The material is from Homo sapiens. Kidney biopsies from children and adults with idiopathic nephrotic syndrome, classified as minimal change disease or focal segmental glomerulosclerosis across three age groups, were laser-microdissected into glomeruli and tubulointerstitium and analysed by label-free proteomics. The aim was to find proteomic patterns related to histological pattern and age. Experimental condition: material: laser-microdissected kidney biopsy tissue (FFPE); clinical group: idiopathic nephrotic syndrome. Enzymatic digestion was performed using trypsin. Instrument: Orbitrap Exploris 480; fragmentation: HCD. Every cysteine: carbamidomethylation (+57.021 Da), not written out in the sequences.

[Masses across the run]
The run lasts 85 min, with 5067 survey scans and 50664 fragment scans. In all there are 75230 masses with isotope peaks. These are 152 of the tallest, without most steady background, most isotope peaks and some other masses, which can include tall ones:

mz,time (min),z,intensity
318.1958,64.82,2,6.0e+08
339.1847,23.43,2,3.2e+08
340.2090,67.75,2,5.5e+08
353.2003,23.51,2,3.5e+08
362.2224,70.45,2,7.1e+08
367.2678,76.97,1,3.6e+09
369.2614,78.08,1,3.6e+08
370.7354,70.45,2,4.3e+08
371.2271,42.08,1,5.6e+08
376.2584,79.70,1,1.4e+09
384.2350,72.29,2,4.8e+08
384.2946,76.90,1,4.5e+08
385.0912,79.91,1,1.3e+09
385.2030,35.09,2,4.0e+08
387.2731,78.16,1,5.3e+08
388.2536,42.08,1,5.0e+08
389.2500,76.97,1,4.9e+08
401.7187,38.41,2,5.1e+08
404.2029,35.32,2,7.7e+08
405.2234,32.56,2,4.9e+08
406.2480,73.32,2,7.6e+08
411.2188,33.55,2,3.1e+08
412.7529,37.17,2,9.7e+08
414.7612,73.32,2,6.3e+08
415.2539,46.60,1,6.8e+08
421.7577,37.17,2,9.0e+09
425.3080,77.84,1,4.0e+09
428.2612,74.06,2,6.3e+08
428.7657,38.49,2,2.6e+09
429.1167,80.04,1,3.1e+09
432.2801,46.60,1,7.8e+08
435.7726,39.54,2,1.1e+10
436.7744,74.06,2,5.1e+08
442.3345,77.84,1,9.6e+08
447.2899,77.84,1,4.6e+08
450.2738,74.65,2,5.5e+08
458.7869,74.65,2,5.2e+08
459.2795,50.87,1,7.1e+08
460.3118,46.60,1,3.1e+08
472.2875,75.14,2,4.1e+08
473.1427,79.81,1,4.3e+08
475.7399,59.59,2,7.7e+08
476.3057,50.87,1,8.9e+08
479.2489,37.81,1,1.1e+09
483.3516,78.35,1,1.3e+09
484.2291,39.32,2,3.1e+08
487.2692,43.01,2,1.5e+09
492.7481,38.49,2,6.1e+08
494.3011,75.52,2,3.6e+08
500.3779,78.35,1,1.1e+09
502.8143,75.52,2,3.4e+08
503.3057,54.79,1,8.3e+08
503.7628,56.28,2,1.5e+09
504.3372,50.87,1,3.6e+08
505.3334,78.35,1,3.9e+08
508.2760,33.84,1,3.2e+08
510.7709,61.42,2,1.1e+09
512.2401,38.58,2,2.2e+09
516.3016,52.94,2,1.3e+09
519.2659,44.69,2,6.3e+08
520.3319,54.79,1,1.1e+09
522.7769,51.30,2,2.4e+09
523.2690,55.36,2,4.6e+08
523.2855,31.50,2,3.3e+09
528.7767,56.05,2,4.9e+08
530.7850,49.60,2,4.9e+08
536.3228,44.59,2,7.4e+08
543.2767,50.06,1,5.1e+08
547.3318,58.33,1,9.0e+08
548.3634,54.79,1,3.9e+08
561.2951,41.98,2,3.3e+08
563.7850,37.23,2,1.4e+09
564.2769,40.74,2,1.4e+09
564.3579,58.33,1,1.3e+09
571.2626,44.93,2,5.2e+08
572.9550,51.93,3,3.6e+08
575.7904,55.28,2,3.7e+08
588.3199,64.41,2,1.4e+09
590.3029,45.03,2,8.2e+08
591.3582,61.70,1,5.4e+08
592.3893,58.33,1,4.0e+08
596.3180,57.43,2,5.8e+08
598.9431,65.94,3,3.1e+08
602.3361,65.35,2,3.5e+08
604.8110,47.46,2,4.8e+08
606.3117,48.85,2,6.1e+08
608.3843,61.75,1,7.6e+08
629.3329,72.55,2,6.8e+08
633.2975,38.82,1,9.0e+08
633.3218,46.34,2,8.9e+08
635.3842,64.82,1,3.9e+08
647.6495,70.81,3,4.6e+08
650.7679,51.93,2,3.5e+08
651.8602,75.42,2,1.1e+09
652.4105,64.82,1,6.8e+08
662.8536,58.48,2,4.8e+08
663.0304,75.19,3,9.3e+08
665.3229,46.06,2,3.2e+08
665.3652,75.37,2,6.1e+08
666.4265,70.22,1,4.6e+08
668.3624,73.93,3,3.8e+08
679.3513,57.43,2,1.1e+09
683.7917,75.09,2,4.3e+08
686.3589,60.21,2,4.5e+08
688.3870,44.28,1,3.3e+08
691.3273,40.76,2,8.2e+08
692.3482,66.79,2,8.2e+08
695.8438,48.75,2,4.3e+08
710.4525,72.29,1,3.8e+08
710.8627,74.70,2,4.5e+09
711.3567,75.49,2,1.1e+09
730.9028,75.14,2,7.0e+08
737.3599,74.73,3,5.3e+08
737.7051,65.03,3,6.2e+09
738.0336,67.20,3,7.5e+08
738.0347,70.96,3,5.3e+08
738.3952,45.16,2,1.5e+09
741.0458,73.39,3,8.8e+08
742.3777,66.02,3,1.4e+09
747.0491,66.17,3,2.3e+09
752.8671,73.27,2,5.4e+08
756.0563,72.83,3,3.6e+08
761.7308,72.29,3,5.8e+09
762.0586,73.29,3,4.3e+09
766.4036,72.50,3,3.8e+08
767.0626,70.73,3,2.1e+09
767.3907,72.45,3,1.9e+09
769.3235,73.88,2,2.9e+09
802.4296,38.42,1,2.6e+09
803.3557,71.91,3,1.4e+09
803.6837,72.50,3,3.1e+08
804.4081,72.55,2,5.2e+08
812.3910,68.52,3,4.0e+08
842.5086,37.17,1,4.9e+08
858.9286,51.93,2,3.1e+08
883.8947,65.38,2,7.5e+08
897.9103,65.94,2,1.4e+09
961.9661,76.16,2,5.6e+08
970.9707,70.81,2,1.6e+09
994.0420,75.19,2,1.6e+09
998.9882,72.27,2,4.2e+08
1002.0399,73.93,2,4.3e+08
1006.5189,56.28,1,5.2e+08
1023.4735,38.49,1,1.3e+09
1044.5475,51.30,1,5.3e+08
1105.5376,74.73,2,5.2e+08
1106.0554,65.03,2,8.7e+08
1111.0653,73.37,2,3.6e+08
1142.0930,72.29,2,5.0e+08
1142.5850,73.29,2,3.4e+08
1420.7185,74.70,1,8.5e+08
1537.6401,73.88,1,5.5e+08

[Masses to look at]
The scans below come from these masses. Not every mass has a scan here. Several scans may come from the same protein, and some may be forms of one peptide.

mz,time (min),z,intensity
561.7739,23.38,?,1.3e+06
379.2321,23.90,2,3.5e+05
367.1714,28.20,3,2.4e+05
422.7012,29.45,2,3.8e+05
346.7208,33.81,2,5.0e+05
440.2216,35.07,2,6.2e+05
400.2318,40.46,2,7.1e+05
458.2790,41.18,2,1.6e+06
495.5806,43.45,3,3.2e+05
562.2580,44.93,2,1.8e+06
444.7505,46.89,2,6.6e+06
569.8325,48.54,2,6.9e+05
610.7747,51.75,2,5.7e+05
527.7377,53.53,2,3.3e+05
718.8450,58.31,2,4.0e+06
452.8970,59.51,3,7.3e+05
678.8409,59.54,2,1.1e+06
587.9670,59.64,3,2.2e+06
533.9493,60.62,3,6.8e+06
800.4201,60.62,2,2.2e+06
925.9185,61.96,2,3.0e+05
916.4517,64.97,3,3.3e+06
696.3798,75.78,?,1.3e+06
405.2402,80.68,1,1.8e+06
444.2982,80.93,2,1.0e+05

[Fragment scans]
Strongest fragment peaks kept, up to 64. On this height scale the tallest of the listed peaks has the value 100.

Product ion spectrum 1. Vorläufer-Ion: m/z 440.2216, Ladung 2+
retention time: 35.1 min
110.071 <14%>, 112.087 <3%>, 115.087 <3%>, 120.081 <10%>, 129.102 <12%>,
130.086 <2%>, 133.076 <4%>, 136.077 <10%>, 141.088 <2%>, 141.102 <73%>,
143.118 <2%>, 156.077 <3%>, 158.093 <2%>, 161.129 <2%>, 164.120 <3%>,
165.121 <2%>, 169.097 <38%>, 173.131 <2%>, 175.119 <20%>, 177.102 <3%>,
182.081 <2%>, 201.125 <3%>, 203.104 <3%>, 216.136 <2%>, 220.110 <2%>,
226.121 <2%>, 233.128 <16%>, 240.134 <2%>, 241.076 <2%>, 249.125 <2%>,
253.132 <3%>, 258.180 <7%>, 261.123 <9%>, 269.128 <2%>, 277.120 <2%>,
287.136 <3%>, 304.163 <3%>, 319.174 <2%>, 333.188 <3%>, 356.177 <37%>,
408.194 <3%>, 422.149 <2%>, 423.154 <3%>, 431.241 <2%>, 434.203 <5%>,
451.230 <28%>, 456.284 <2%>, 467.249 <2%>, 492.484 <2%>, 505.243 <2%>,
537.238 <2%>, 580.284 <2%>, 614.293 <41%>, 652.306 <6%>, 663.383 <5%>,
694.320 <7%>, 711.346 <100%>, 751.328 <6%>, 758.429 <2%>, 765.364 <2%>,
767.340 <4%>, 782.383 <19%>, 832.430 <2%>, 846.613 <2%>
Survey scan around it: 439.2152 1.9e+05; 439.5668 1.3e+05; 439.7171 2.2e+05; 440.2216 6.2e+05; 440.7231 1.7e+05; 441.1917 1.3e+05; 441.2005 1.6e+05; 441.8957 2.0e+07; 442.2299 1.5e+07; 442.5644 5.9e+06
Interpreted peaks:
175.119	y(1)
304.163	y(2)
451.230	y(3)
614.293	y(4)
711.346	y(5)
356.177	y(5)^2
782.383	y(6)
169.097	b(2)
158.093	y(1)-NH3
287.136	y(2)-NH3
434.203	y(3)-NH3
694.320	y(5)-NH3
765.364	y(6)-NH3
141.102	a(2)
233.128	internal-PY-CO
249.125	internal-FE-CO
261.123	internal-PY
277.120	internal-FE
408.194	internal-PYF
537.238	internal-PYFE
112.087	R-NH3 immonium
120.081	F immonium
136.077	Y immonium
Top candidate: PAPYFER
Certainty: firm

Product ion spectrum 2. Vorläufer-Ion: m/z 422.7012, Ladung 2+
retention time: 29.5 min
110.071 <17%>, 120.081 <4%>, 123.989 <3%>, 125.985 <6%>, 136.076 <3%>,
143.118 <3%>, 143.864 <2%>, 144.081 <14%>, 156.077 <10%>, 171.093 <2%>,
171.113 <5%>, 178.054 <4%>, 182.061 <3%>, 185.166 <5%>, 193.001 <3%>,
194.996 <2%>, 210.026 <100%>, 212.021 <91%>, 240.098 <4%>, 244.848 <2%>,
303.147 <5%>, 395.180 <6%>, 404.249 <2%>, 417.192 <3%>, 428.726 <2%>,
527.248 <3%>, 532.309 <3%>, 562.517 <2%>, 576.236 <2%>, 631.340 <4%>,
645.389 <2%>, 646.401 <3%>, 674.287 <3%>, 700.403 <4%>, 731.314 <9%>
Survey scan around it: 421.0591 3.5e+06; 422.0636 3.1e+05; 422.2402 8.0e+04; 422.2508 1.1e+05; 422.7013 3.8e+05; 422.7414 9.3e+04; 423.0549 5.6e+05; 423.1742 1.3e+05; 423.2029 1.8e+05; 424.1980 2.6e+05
Interpreted peaks:
156.077	y(1)
303.147	y(2)
417.192	y(3)
674.287	y(5)
731.314	y(6)
171.113	b(2)
143.118	a(2)
110.071	H immonium
120.081	F immonium
Top candidate: LGEQNFH
Certainty: fair

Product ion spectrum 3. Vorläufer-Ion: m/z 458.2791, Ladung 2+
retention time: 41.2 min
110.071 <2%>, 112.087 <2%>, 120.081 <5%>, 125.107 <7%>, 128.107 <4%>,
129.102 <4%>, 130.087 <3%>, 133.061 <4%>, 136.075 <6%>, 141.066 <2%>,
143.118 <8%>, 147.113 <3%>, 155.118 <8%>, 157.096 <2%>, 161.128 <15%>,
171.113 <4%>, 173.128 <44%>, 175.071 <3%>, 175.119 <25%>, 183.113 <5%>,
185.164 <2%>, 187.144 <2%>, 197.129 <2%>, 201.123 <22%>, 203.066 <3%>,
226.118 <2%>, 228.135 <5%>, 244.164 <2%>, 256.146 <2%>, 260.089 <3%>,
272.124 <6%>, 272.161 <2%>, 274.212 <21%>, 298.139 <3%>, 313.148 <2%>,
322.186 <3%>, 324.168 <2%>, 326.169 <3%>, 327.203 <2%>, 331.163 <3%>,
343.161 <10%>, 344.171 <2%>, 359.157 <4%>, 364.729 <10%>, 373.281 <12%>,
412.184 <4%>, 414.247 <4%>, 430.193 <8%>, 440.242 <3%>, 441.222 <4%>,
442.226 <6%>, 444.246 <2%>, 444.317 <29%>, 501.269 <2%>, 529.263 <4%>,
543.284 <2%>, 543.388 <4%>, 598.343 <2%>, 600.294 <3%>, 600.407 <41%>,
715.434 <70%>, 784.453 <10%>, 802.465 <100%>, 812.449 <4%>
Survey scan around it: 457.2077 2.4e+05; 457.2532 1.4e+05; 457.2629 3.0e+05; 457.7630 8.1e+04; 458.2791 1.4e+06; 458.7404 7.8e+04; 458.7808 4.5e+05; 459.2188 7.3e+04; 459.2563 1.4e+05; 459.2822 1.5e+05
Interpreted peaks:
147.113	y(1)
373.281	y(3)
600.407	y(5)
715.434	y(6)
802.465	y(7)
201.123	b(2)
129.102	y(1)-H2O
130.087	y(1)-NH3
784.453	y(7)-H2O
183.113	b(2)-H2O
298.139	b(3)-H2O
173.128	a(2)
175.071	internal-SD-CO
203.066	internal-SD
228.135	internal-VQ
343.161	internal-DVQ
430.193	internal-SDVQ
Top candidate: LSDVQLIK
Certainty: firm

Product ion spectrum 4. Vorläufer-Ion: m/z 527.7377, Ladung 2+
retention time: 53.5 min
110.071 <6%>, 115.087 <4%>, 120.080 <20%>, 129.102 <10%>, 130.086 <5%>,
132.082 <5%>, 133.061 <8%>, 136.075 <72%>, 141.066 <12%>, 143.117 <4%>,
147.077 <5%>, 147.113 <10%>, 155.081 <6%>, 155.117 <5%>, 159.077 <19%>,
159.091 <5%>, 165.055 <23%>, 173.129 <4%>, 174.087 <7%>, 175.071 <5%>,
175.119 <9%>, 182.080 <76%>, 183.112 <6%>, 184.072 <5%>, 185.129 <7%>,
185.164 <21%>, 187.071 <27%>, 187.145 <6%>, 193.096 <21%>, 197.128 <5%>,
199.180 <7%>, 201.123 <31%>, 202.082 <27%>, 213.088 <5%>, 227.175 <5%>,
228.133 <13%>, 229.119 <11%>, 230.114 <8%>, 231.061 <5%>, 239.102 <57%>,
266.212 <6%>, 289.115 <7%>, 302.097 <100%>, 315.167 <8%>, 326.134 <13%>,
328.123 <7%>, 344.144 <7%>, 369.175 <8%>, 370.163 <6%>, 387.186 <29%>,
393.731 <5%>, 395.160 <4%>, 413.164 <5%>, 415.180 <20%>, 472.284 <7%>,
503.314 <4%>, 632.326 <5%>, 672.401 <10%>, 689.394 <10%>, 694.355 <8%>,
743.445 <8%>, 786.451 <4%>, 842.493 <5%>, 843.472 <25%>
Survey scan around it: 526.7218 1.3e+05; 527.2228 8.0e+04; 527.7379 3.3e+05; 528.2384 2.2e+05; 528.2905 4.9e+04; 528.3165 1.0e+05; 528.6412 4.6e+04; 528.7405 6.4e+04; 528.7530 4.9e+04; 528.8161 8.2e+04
Interpreted peaks:
182.080	y(1)
239.102	y(2)
326.134	y(3)
413.164	y(4)
187.071	b(2)
302.097	b(3)
415.180	b(4)
159.077	a(2)
387.186	a(4)
147.077	internal-SS-CO
174.087	internal-NS-CO
175.071	internal-SS
184.072	internal-NS-H2O
199.180	internal-II-CO
201.123	internal-DI-CO
202.082	internal-NS
227.175	internal-II
228.133	internal-IN
229.119	internal-DI
231.061	internal-DD
289.115	internal-NSS
315.167	internal-INS
344.144	internal-DDI
136.075	Y immonium
Top candidate: ADDIINSSGY
Certainty: firm

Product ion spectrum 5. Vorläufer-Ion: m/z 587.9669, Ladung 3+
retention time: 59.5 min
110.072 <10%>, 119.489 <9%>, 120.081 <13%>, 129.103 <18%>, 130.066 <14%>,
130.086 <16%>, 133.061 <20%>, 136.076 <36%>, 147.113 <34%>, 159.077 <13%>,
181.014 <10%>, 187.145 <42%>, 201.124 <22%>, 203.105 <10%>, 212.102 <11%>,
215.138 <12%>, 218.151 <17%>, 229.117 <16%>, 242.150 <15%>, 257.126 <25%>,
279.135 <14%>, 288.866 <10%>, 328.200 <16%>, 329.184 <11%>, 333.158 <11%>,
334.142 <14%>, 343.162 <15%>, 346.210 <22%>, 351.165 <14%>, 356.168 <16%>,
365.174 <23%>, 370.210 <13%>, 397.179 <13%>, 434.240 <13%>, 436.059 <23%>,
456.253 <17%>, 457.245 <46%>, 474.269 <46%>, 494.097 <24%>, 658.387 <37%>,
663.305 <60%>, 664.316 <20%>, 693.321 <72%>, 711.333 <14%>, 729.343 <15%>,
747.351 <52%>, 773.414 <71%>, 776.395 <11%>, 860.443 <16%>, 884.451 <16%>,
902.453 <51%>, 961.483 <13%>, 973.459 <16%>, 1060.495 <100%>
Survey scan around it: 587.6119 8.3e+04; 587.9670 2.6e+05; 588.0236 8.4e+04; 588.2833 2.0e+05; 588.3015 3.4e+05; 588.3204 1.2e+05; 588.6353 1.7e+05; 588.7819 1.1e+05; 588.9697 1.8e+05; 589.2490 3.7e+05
Interpreted peaks:
147.113	y(1)
218.151	y(2)
346.210	y(3)
474.269	y(4)
658.387	y(6)
773.414	y(7)
902.453	y(8)
203.105	b(2)^2
747.351	b(5)
860.443	b(6)
129.103	y(1)-H2O
130.086	y(1)-NH3
201.124	y(2)-NH3
328.200	y(3)-H2O
329.184	y(3)-NH3
457.245	y(4)-NH3
884.451	y(8)-H2O
729.343	b(5)-H2O
365.174	b(5)-H2O^2
343.162	internal-LND
370.210	internal-LQQ
Top candidate: NK[Hex]LNDLEDALQQAK
Certainty: fair

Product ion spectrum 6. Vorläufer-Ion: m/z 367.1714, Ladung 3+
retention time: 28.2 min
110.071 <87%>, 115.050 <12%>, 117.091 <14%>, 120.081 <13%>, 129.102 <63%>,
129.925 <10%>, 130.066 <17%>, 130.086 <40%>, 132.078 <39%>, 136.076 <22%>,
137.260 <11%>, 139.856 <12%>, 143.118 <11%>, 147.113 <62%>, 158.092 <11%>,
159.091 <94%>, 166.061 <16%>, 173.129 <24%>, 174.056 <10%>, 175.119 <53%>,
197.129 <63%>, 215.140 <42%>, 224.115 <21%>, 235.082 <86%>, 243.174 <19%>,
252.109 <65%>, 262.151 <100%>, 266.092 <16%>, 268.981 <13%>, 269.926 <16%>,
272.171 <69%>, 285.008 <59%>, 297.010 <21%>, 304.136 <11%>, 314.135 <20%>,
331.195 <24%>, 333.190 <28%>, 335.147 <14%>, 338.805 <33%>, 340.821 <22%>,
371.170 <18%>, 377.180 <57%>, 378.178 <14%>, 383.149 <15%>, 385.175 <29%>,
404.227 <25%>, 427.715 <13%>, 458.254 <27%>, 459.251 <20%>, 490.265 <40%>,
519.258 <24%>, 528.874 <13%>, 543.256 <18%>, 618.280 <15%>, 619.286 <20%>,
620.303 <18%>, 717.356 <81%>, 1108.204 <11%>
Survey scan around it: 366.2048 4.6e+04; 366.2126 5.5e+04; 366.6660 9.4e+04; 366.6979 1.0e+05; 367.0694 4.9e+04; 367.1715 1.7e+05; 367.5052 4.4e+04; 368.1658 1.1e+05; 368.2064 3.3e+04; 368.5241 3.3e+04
Interpreted peaks:
147.113	y(1)
333.190	y(2)
404.227	y(3)
519.258	y(4)
620.303	y(5)
717.356	y(6)
427.715	y(7)^2
383.149	b(3)
129.102	y(1)-H2O
130.086	y(1)-NH3
314.135	internal-PTD
385.175	internal-PTDA
110.071	H immonium
159.091	W immonium
Top candidate: MNHPTDAWK
Certainty: firm

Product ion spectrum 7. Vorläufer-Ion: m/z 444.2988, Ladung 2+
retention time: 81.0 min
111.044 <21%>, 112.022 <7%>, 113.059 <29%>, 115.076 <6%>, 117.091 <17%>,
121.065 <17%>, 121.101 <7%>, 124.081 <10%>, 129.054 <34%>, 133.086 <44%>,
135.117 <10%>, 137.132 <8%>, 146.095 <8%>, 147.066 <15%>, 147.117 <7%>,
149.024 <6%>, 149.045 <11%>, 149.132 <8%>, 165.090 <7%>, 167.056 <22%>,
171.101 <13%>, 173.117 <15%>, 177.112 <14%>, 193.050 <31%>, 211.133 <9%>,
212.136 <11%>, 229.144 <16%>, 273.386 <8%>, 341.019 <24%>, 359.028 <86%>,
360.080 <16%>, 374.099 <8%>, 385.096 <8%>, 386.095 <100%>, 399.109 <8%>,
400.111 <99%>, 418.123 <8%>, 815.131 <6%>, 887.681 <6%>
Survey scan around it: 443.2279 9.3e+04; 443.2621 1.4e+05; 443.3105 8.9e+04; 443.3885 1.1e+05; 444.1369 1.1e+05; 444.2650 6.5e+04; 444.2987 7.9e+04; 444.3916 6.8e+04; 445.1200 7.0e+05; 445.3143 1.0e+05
Interpreted peaks: none
Top candidate: unknown

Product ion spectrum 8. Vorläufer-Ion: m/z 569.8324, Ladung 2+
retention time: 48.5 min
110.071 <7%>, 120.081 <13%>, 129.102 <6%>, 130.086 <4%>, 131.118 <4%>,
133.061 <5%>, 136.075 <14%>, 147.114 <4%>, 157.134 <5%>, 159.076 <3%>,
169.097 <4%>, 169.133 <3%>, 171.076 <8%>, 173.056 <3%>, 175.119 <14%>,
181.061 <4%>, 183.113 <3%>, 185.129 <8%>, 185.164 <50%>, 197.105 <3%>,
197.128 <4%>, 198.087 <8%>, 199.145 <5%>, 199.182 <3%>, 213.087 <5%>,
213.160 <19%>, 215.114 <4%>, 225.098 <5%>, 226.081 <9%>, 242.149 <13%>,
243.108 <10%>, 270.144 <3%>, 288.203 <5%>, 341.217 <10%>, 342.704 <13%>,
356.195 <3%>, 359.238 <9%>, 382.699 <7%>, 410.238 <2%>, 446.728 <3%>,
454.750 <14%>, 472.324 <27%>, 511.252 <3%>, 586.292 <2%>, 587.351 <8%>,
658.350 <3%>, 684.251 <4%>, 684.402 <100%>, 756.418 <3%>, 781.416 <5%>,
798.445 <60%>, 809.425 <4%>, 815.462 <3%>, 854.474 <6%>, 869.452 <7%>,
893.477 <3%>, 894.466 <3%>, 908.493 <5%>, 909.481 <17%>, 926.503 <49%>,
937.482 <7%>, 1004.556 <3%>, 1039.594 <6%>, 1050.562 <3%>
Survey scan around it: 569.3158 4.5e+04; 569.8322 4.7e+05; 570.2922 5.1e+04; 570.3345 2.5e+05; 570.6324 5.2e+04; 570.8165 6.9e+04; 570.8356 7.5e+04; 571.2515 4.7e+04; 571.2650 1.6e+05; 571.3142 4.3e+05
Interpreted peaks:
175.119	y(1)
288.203	y(2)
359.238	y(3)
472.324	y(4)
587.351	y(5)
684.402	y(6)
342.704	y(6)^2
798.445	y(7)
926.503	y(8)
1039.594	y(9)
213.160	b(2)
341.217	b(3)
781.416	y(7)-NH3
908.493	y(8)-H2O
909.481	y(8)-NH3
454.750	y(8)-H2O^2
185.164	a(2)
157.134	internal-LA-CO
185.129	internal-LA
213.087	internal-PD
215.114	internal-QN-CO
242.149	internal-LQ
243.108	internal-QN
356.195	internal-LQN
Top candidate: VLQNPDLALR
Certainty: firm

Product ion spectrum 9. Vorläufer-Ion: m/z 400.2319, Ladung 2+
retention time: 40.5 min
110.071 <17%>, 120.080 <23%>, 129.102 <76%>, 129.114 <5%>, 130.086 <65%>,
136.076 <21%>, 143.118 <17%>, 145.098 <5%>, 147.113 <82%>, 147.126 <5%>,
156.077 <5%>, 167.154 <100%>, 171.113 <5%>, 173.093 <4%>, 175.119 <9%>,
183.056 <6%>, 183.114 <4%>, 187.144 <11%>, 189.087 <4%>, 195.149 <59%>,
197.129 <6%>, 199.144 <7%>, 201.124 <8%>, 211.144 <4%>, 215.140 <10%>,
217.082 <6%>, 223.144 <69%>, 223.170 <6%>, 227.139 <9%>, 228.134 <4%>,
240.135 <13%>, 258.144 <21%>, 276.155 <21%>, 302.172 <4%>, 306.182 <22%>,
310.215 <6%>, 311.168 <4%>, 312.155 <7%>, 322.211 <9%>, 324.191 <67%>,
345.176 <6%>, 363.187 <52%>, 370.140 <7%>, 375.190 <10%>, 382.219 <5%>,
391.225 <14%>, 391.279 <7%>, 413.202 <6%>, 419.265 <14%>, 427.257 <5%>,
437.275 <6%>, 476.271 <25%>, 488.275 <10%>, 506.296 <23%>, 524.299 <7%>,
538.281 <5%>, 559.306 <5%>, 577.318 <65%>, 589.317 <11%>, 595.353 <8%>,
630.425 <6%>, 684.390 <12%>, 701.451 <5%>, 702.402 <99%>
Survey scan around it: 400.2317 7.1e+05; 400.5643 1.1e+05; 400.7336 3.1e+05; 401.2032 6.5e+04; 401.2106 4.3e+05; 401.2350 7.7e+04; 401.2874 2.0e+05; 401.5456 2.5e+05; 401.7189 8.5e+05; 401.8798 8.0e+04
Interpreted peaks:
147.113	y(1)
276.155	y(2)
363.187	y(3)
476.271	y(4)
324.191	b(3)
437.275	b(4)
129.102	y(1)-H2O
130.086	y(1)-NH3
258.144	y(2)-H2O
345.176	y(3)-H2O
306.182	b(3)-H2O
419.265	b(4)-H2O
506.296	b(5)-H2O
391.225	p-H2O^2
Top candidate: LID[Dehydrated]LSEK
Certainty: good

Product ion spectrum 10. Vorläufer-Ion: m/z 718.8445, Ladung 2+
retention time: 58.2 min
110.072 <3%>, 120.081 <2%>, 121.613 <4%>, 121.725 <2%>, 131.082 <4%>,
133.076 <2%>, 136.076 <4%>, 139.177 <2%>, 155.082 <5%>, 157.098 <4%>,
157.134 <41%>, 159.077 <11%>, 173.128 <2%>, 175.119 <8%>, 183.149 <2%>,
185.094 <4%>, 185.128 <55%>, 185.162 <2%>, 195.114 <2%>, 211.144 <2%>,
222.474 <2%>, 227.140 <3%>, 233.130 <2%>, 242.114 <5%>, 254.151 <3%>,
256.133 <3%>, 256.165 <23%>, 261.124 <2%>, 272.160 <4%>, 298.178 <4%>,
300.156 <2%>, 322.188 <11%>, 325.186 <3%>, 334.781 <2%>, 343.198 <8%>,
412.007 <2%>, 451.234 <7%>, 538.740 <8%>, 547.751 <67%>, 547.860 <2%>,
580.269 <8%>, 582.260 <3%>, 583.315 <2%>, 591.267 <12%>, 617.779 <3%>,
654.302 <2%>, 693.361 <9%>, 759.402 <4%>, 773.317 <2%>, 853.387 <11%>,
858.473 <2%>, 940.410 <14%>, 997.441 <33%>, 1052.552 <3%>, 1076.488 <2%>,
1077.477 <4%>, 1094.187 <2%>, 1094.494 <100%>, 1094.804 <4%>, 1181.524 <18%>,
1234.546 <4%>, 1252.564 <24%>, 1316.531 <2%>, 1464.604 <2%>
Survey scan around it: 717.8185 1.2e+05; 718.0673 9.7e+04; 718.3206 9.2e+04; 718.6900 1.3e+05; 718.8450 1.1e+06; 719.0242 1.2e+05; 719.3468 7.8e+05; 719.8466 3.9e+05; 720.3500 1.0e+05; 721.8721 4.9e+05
Interpreted peaks:
175.119	y(1)
322.188	y(2)
451.234	y(3)
580.269	y(4)
693.361	y(5)
853.387	y(6)
997.441	y(8)
1094.494	y(9)
547.751	y(9)^2
1181.524	y(10)
591.267	y(10)^2
1252.564	y(11)
185.128	b(2)
256.165	b(3)
343.198	b(4)
1076.488	y(9)-H2O
1077.477	y(9)-NH3
538.740	y(9)-H2O^2
582.260	y(10)-H2O^2
1234.546	y(11)-H2O
617.779	y(11)-H2O^2
325.186	b(4)-H2O
157.134	a(2)
131.082	internal-AS-CO
155.082	internal-PG
159.077	internal-AS
242.114	internal-SPG
254.151	internal-LAS-H2O
272.160	internal-LAS
120.081	F immonium
Top candidate: ALASPGSCLEEFR
Certainty: firm

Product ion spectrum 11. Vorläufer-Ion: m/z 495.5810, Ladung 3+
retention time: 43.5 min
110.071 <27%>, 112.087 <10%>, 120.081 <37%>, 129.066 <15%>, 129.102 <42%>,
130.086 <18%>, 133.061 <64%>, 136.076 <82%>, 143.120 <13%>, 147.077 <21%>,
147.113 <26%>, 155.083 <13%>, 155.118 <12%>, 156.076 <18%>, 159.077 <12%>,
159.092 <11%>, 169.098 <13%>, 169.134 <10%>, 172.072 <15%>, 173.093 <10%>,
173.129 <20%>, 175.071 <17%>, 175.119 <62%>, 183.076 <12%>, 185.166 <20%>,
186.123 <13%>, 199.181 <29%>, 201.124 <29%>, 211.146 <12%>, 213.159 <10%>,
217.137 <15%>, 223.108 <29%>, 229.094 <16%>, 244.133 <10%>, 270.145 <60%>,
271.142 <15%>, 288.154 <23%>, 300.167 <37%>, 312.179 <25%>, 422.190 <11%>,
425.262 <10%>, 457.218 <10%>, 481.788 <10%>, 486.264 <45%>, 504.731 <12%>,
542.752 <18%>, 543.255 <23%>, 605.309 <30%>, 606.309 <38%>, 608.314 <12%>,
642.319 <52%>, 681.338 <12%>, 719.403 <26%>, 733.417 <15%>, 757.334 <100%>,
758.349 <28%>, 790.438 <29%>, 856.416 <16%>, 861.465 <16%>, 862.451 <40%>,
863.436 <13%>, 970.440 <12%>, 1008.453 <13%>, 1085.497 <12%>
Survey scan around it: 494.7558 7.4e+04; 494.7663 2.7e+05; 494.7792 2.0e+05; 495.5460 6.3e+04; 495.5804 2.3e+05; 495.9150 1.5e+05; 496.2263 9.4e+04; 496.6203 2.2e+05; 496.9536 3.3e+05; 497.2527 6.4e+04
Interpreted peaks:
175.119	y(1)
312.179	y(2)
425.262	y(3)
642.319	y(5)
757.334	y(6)
856.416	y(7)
457.218	y(8)^2
970.440	y(9)
542.752	y(11)^2
175.071	b(2)
288.154	b(3)
270.145	b(3)-H2O
147.077	a(2)
172.072	internal-GGG
229.094	internal-GGGG
271.142	internal-GGGV
110.071	H immonium
112.087	R-NH3 immonium
543.255	y(11)^2 13C
Top candidate: SSLLGGGGVDGCIHR
Certainty: firm

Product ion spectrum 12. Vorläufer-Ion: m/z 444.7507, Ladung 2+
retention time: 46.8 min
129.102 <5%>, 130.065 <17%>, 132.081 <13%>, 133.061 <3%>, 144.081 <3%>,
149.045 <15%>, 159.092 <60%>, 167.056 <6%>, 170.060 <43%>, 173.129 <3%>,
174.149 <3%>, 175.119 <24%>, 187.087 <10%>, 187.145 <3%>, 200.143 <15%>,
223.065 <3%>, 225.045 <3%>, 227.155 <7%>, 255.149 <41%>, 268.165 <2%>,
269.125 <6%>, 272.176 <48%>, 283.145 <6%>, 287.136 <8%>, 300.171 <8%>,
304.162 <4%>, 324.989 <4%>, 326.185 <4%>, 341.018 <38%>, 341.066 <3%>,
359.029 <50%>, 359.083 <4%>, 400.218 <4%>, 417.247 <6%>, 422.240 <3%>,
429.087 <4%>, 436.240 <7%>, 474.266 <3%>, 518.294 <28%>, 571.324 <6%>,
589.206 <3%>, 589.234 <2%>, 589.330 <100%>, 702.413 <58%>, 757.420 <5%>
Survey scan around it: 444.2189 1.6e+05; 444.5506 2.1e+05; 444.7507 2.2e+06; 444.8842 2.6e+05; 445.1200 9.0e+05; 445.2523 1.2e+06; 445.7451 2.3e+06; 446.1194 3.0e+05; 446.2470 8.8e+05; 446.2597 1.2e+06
Interpreted peaks:
175.119	y(1)
304.162	y(2)
417.247	y(3)
518.294	y(4)
589.330	y(5)
702.413	y(6)
300.171	b(2)
287.136	y(2)-NH3
400.218	y(3)-NH3
571.324	y(5)-H2O
272.176	a(2)
436.240	p-NH3^2
159.092	W immonium
Top candidate: WLATIER
Certainty: firm

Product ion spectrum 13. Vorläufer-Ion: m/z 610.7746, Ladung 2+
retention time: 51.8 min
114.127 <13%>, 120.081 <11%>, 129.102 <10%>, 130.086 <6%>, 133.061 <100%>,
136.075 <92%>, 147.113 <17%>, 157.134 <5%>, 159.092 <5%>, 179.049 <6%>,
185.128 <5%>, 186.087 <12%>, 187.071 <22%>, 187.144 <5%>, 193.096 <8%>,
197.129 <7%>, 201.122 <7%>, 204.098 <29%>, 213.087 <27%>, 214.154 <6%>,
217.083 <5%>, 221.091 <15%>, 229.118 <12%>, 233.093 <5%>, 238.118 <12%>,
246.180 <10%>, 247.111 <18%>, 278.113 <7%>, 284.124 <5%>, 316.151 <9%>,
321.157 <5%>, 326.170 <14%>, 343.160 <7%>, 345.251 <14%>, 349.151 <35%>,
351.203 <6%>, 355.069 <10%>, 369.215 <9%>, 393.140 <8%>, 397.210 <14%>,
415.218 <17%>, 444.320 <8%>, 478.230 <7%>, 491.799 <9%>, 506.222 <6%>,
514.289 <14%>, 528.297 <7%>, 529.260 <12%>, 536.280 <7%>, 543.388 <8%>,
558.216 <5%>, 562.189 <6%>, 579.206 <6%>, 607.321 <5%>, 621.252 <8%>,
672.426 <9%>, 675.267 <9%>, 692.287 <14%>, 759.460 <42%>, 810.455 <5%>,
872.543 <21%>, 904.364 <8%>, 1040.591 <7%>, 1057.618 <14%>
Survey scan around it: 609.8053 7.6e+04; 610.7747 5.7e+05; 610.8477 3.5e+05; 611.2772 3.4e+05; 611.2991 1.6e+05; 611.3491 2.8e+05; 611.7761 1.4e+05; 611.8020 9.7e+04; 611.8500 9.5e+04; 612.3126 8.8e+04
Interpreted peaks:
133.061	y(1)
204.098	y(2)
529.260	y(5)
229.118	b(2)
343.160	b(3)
506.222	b(4)
621.252	b(5)
692.287	b(6)
904.364	b(8)
186.087	y(2)-H2O
187.071	y(2)-NH3
675.267	b(6)-NH3
201.122	a(2)
478.230	a(4)
284.124	internal-DAP
326.170	internal-PDI
393.140	internal-DNY
397.210	internal-APDI
136.075	Y immonium
Top candidate: LDNYDAPDIAN
Certainty: firm

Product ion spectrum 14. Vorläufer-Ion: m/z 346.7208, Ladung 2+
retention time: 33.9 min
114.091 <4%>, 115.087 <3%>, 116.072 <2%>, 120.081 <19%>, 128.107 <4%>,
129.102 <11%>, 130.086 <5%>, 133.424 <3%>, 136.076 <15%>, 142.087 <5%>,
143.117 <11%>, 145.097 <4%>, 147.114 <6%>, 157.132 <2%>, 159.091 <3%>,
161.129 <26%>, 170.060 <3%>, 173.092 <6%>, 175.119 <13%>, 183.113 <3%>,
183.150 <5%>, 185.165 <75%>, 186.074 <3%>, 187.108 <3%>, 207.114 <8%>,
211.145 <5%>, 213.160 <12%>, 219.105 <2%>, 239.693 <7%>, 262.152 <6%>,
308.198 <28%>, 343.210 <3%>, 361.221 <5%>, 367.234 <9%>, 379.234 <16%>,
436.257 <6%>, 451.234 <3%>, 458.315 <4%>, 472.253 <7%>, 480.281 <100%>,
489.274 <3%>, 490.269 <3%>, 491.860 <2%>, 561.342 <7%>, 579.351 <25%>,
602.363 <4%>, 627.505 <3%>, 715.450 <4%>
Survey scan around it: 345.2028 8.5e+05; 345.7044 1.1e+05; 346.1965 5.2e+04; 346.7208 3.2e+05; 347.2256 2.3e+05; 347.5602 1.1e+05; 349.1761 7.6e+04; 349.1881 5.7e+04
Interpreted peaks:
116.072	y(1)
173.092	y(2)
480.281	y(5)
579.351	y(6)
213.160	b(2)
185.165	a(2)
183.150	internal-PL-CO
211.145	internal-PL
308.198	internal-PLP
Top candidate: IVPLPGP
Certainty: good

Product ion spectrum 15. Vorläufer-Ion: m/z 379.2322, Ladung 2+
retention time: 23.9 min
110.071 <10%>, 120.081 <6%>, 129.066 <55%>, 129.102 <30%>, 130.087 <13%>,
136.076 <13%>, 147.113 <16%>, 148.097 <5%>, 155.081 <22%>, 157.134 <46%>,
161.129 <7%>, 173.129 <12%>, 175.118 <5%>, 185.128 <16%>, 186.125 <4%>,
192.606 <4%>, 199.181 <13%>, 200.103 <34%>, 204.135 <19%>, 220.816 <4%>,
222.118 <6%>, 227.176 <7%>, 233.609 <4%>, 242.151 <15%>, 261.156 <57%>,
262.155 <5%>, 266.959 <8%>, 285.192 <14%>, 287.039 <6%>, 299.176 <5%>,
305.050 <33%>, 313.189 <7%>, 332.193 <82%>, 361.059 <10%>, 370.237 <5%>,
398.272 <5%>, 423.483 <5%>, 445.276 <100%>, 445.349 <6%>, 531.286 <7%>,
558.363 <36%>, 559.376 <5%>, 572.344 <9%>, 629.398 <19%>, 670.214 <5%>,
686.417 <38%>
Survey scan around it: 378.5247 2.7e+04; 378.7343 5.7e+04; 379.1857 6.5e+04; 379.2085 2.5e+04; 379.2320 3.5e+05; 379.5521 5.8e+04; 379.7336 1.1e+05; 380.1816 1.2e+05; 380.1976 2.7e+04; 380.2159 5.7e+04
Interpreted peaks:
147.113	y(1)
204.135	y(2)
261.156	y(3)
332.193	y(4)
445.276	y(5)
558.363	y(6)
629.398	y(7)
686.417	y(8)
129.066	b(2)
200.103	b(3)
313.189	b(4)
129.102	y(1)-H2O
130.087	y(1)-NH3
186.125	y(2)-H2O
285.192	a(4)
157.134	internal-AI-CO
185.128	internal-AI
199.181	internal-II-CO
227.176	internal-II
242.151	internal-GAI
Top candidate: AGAIIAGGK
Certainty: firm

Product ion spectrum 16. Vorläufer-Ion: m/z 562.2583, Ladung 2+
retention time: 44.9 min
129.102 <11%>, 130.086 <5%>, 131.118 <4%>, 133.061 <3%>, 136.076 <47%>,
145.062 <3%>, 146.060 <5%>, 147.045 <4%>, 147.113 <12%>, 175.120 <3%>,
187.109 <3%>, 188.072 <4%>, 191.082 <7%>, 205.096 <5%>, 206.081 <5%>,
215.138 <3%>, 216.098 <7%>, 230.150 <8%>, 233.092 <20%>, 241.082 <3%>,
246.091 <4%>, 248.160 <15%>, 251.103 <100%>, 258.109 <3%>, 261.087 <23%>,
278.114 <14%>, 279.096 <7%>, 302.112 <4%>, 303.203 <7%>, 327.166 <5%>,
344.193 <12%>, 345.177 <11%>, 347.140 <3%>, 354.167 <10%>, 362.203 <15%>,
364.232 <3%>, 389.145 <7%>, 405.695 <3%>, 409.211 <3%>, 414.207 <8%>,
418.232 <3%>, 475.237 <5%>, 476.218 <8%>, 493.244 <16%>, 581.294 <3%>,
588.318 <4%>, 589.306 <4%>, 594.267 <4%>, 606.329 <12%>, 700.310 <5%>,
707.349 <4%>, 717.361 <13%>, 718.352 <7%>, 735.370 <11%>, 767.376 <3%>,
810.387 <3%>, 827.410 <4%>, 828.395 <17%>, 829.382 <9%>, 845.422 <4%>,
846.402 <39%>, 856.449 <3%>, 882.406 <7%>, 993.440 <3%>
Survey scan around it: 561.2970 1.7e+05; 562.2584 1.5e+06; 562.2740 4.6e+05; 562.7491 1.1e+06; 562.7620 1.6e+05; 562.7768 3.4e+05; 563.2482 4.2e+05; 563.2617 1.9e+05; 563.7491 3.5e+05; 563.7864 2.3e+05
Interpreted peaks:
147.113	y(1)
248.160	y(2)
362.203	y(3)
493.244	y(4)
606.329	y(5)
735.370	y(6)
261.087	b(2)
389.145	b(3)
129.102	y(1)-H2O
130.086	y(1)-NH3
230.150	y(2)-H2O
344.193	y(3)-H2O
345.177	y(3)-NH3
475.237	y(4)-H2O
476.218	y(4)-NH3
588.318	y(5)-H2O
589.306	y(5)-NH3
717.361	y(6)-H2O
845.422	y(7)-H2O
846.402	y(7)-NH3
233.092	a(2)
216.098	internal-NT
246.091	internal-MN
258.109	internal-QE
347.140	internal-MNT
136.076	Y immonium
Top candidate: D[Dehydrated]YQELMNTK
Certainty: tentative
Could also be: DYQE[Dehydrated]LMNTK (speculative)
Too few site-determining ions to place the modification firmly.

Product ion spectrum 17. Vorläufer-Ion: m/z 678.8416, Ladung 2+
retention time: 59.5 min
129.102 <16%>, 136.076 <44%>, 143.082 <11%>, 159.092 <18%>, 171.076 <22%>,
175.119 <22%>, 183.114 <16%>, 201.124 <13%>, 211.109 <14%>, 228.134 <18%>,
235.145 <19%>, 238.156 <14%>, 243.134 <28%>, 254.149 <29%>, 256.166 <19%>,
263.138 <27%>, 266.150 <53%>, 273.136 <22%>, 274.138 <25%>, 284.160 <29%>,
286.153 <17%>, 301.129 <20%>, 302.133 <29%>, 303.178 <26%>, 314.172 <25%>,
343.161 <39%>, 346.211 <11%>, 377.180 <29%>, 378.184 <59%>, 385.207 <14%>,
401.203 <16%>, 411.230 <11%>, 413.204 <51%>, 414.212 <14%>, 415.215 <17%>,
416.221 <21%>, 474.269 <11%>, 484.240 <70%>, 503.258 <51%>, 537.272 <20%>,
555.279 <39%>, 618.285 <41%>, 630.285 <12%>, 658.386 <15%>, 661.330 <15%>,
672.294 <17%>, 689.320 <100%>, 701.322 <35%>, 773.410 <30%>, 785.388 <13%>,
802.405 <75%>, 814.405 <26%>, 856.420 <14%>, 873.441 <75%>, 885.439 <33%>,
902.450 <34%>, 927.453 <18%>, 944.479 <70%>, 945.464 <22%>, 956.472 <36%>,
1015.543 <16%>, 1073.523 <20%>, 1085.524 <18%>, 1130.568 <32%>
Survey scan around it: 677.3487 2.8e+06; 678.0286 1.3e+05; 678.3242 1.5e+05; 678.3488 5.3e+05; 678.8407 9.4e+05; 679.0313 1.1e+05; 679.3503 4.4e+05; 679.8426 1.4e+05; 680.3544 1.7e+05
Interpreted peaks:
175.119	y(1)
303.178	y(2)
503.258	y(4)
618.285	y(5)
689.320	y(6)
802.405	y(7)
873.441	y(8)
956.472	y(9)
1085.524	y(10)
401.203	b(4)
484.240	b(5)
555.279	b(6)
286.153	y(2)-NH3
414.212	y(3)-H2O
672.294	y(6)-NH3
856.420	y(8)-NH3
254.149	b(3)-H2O
537.272	b(6)-H2O
256.166	internal-AIA
413.204	internal-SLET[Dehydrated]
Top candidate: ASLET[Dehydrated]AIADAEQR
Certainty: good

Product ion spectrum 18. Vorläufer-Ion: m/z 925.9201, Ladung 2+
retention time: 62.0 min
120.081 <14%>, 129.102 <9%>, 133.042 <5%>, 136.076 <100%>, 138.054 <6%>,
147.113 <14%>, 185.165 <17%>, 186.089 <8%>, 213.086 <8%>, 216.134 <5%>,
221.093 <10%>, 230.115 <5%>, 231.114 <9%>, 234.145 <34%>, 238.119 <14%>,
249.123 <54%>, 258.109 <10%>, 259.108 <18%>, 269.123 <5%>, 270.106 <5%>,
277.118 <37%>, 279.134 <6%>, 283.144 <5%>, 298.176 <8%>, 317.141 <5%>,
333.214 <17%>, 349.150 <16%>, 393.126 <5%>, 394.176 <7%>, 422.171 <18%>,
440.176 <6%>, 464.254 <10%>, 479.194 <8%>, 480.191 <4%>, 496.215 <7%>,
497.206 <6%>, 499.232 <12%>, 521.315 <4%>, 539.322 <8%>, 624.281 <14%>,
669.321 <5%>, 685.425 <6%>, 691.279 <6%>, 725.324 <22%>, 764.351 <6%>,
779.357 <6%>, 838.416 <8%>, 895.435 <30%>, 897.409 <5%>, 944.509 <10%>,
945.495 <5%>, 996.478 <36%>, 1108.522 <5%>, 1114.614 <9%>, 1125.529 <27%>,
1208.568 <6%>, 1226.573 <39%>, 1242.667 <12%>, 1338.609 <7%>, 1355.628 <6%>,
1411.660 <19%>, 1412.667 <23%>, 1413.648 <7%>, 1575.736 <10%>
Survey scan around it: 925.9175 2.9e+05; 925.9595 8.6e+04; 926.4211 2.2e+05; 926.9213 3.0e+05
Interpreted peaks:
147.113	y(1)
234.145	y(2)
333.214	y(3)
464.254	y(4)
624.281	y(5)
725.324	y(6)
838.416	y(7)
895.435	y(8)
996.478	y(9)
1125.529	y(10)
1226.573	y(11)
1411.660	y(13)
277.118	b(2)
440.176	b(3)
497.206	b(4)
129.102	y(1)-H2O
216.134	y(2)-H2O
1208.568	y(11)-H2O
779.357	y(14)-NH3^2
259.108	b(2)-H2O
422.171	b(3)-H2O
479.194	b(4)-H2O
249.123	a(2)
186.089	internal-GQ
221.093	internal-YG
230.115	internal-QT
231.114	internal-MV
349.150	internal-YGQ
393.126	internal-TCM
120.081	F immonium
133.042	C(cam) immonium
136.076	Y immonium
1412.667	y(13) 13C
Top candidate: EFYGQTETGLTCMVSK
Certainty: firm

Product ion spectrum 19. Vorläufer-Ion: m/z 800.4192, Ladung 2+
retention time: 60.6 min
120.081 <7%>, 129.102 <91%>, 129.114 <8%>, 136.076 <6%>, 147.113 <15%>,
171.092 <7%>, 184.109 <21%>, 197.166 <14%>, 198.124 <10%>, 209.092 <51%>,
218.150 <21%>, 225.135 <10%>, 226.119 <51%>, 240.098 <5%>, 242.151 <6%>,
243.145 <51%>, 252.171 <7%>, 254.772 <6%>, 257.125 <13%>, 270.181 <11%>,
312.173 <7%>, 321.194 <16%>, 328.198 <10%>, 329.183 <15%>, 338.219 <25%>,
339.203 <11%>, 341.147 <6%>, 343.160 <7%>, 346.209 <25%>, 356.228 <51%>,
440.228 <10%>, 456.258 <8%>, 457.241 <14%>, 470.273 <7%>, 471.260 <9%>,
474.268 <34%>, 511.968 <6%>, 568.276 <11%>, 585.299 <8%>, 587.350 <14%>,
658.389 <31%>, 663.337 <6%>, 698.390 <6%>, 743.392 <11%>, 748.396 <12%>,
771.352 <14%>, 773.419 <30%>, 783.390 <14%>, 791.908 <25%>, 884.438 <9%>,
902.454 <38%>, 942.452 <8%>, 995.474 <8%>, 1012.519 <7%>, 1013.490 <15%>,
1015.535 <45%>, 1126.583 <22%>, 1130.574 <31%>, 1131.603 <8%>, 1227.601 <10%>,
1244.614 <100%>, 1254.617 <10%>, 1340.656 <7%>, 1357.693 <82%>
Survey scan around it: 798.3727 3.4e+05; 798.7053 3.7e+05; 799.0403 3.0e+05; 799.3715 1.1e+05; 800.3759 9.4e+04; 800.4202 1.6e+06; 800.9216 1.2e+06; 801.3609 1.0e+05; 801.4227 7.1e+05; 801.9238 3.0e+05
Interpreted peaks:
147.113	y(1)
218.150	y(2)
346.209	y(3)
474.268	y(4)
587.350	y(5)
658.389	y(6)
773.419	y(7)
902.454	y(8)
1015.535	y(9)
1130.574	y(10)
1244.614	y(11)
1357.693	y(12)
743.392	y(13)^2
243.145	b(2)
356.228	b(3)
470.273	b(4)
585.299	b(5)
698.390	b(6)
942.452	b(8)
1013.490	b(9)
1126.583	b(10)
1254.617	b(11)
129.102	y(1)-H2O
328.198	y(3)-H2O
329.183	y(3)-NH3
456.258	y(4)-H2O
457.241	y(4)-NH3
884.438	y(8)-H2O
1227.601	y(11)-NH3
1340.656	y(12)-NH3
225.135	b(2)-H2O
226.119	b(2)-NH3
338.219	b(3)-H2O
339.203	b(3)-NH3
568.276	b(5)-NH3
995.474	b(9)-H2O
791.908	p-NH3^2
242.151	internal-LQ
257.125	internal-QQ
343.160	internal-LND
Top candidate: NKLNDLEDALQQAK
Certainty: firm

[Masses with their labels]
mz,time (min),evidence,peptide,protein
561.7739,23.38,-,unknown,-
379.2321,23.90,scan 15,AGAIIAGGK,SUCLG1
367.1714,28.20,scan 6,MNHPTDAWK,CLTC
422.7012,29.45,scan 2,LGEQNFH (uncertain),"COL6A2, if the peptide is right"
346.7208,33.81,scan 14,IVPLPGP,COL4A1 (or a close relative)
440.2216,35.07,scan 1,PAPYFER,EPB41L3
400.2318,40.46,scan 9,LID[Dehydrated]LSEK,TTN (or a close relative)
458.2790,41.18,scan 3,LSDVQLIK,RPLP0 (or a close relative)
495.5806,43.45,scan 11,SSLLGGGGVDGCIHR,MACROD1
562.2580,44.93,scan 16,D[Dehydrated]YQELMNTK (uncertain),"KRT1 (or a close relative), a contaminant, if the peptide is right"
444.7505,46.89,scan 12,WLATIER,COL4A1
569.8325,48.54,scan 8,VLQNPDLALR,CLTC
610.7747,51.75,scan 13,LDNYDAPDIAN,CLTC
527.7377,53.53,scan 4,ADDIINSSGY,ACSM2B
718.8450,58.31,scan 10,ALASPGSCLEEFR,COL4A1 (or a close relative)
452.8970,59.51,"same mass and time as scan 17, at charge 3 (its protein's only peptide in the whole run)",ASLET[Dehydrated]AIADAEQR,"KRT74 (or a close relative), a contaminant (rests on one peptide)"
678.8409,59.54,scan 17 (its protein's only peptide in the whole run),ASLET[Dehydrated]AIADAEQR,"KRT74 (or a close relative), a contaminant (rests on one peptide)"
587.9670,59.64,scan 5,NK[Hex]LNDLEDALQQAK (uncertain),"KRT1 (or a close relative), a contaminant, if the peptide is right"
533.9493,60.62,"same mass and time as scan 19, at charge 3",NKLNDLEDALQQAK,"KRT1 (or a close relative), a contaminant"
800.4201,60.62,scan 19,NKLNDLEDALQQAK,"KRT1 (or a close relative), a contaminant"
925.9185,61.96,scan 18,EFYGQTETGLTCMVSK,ACSM2B
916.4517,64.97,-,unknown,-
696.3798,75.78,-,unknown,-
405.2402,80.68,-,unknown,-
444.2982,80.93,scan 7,unknown,-

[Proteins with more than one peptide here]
- Scans 4 and 18: 2 peptides of Acyl-coenzyme A synthetase ACSM2B, mitochondrial (ACSM2B, Q68CK6). These scans cover residues 359-374 and 462-471 of its 577 residues.
- Scans 6, 8 and 13: 3 peptides of Clathrin heavy chain 1 (CLTC, Q00610). These scans cover residues 341-350, 1047-1057 and 1379-1387 of its 1675 residues.
- Scans 10, 12 and 14: 3 peptides of Collagen alpha-1(IV) chain (COL4A1, P02462). These scans cover residues 641-647, 1597-1609 and 1632-1638 of its 1669 residues. 2 of the peptides could also come from a close relative.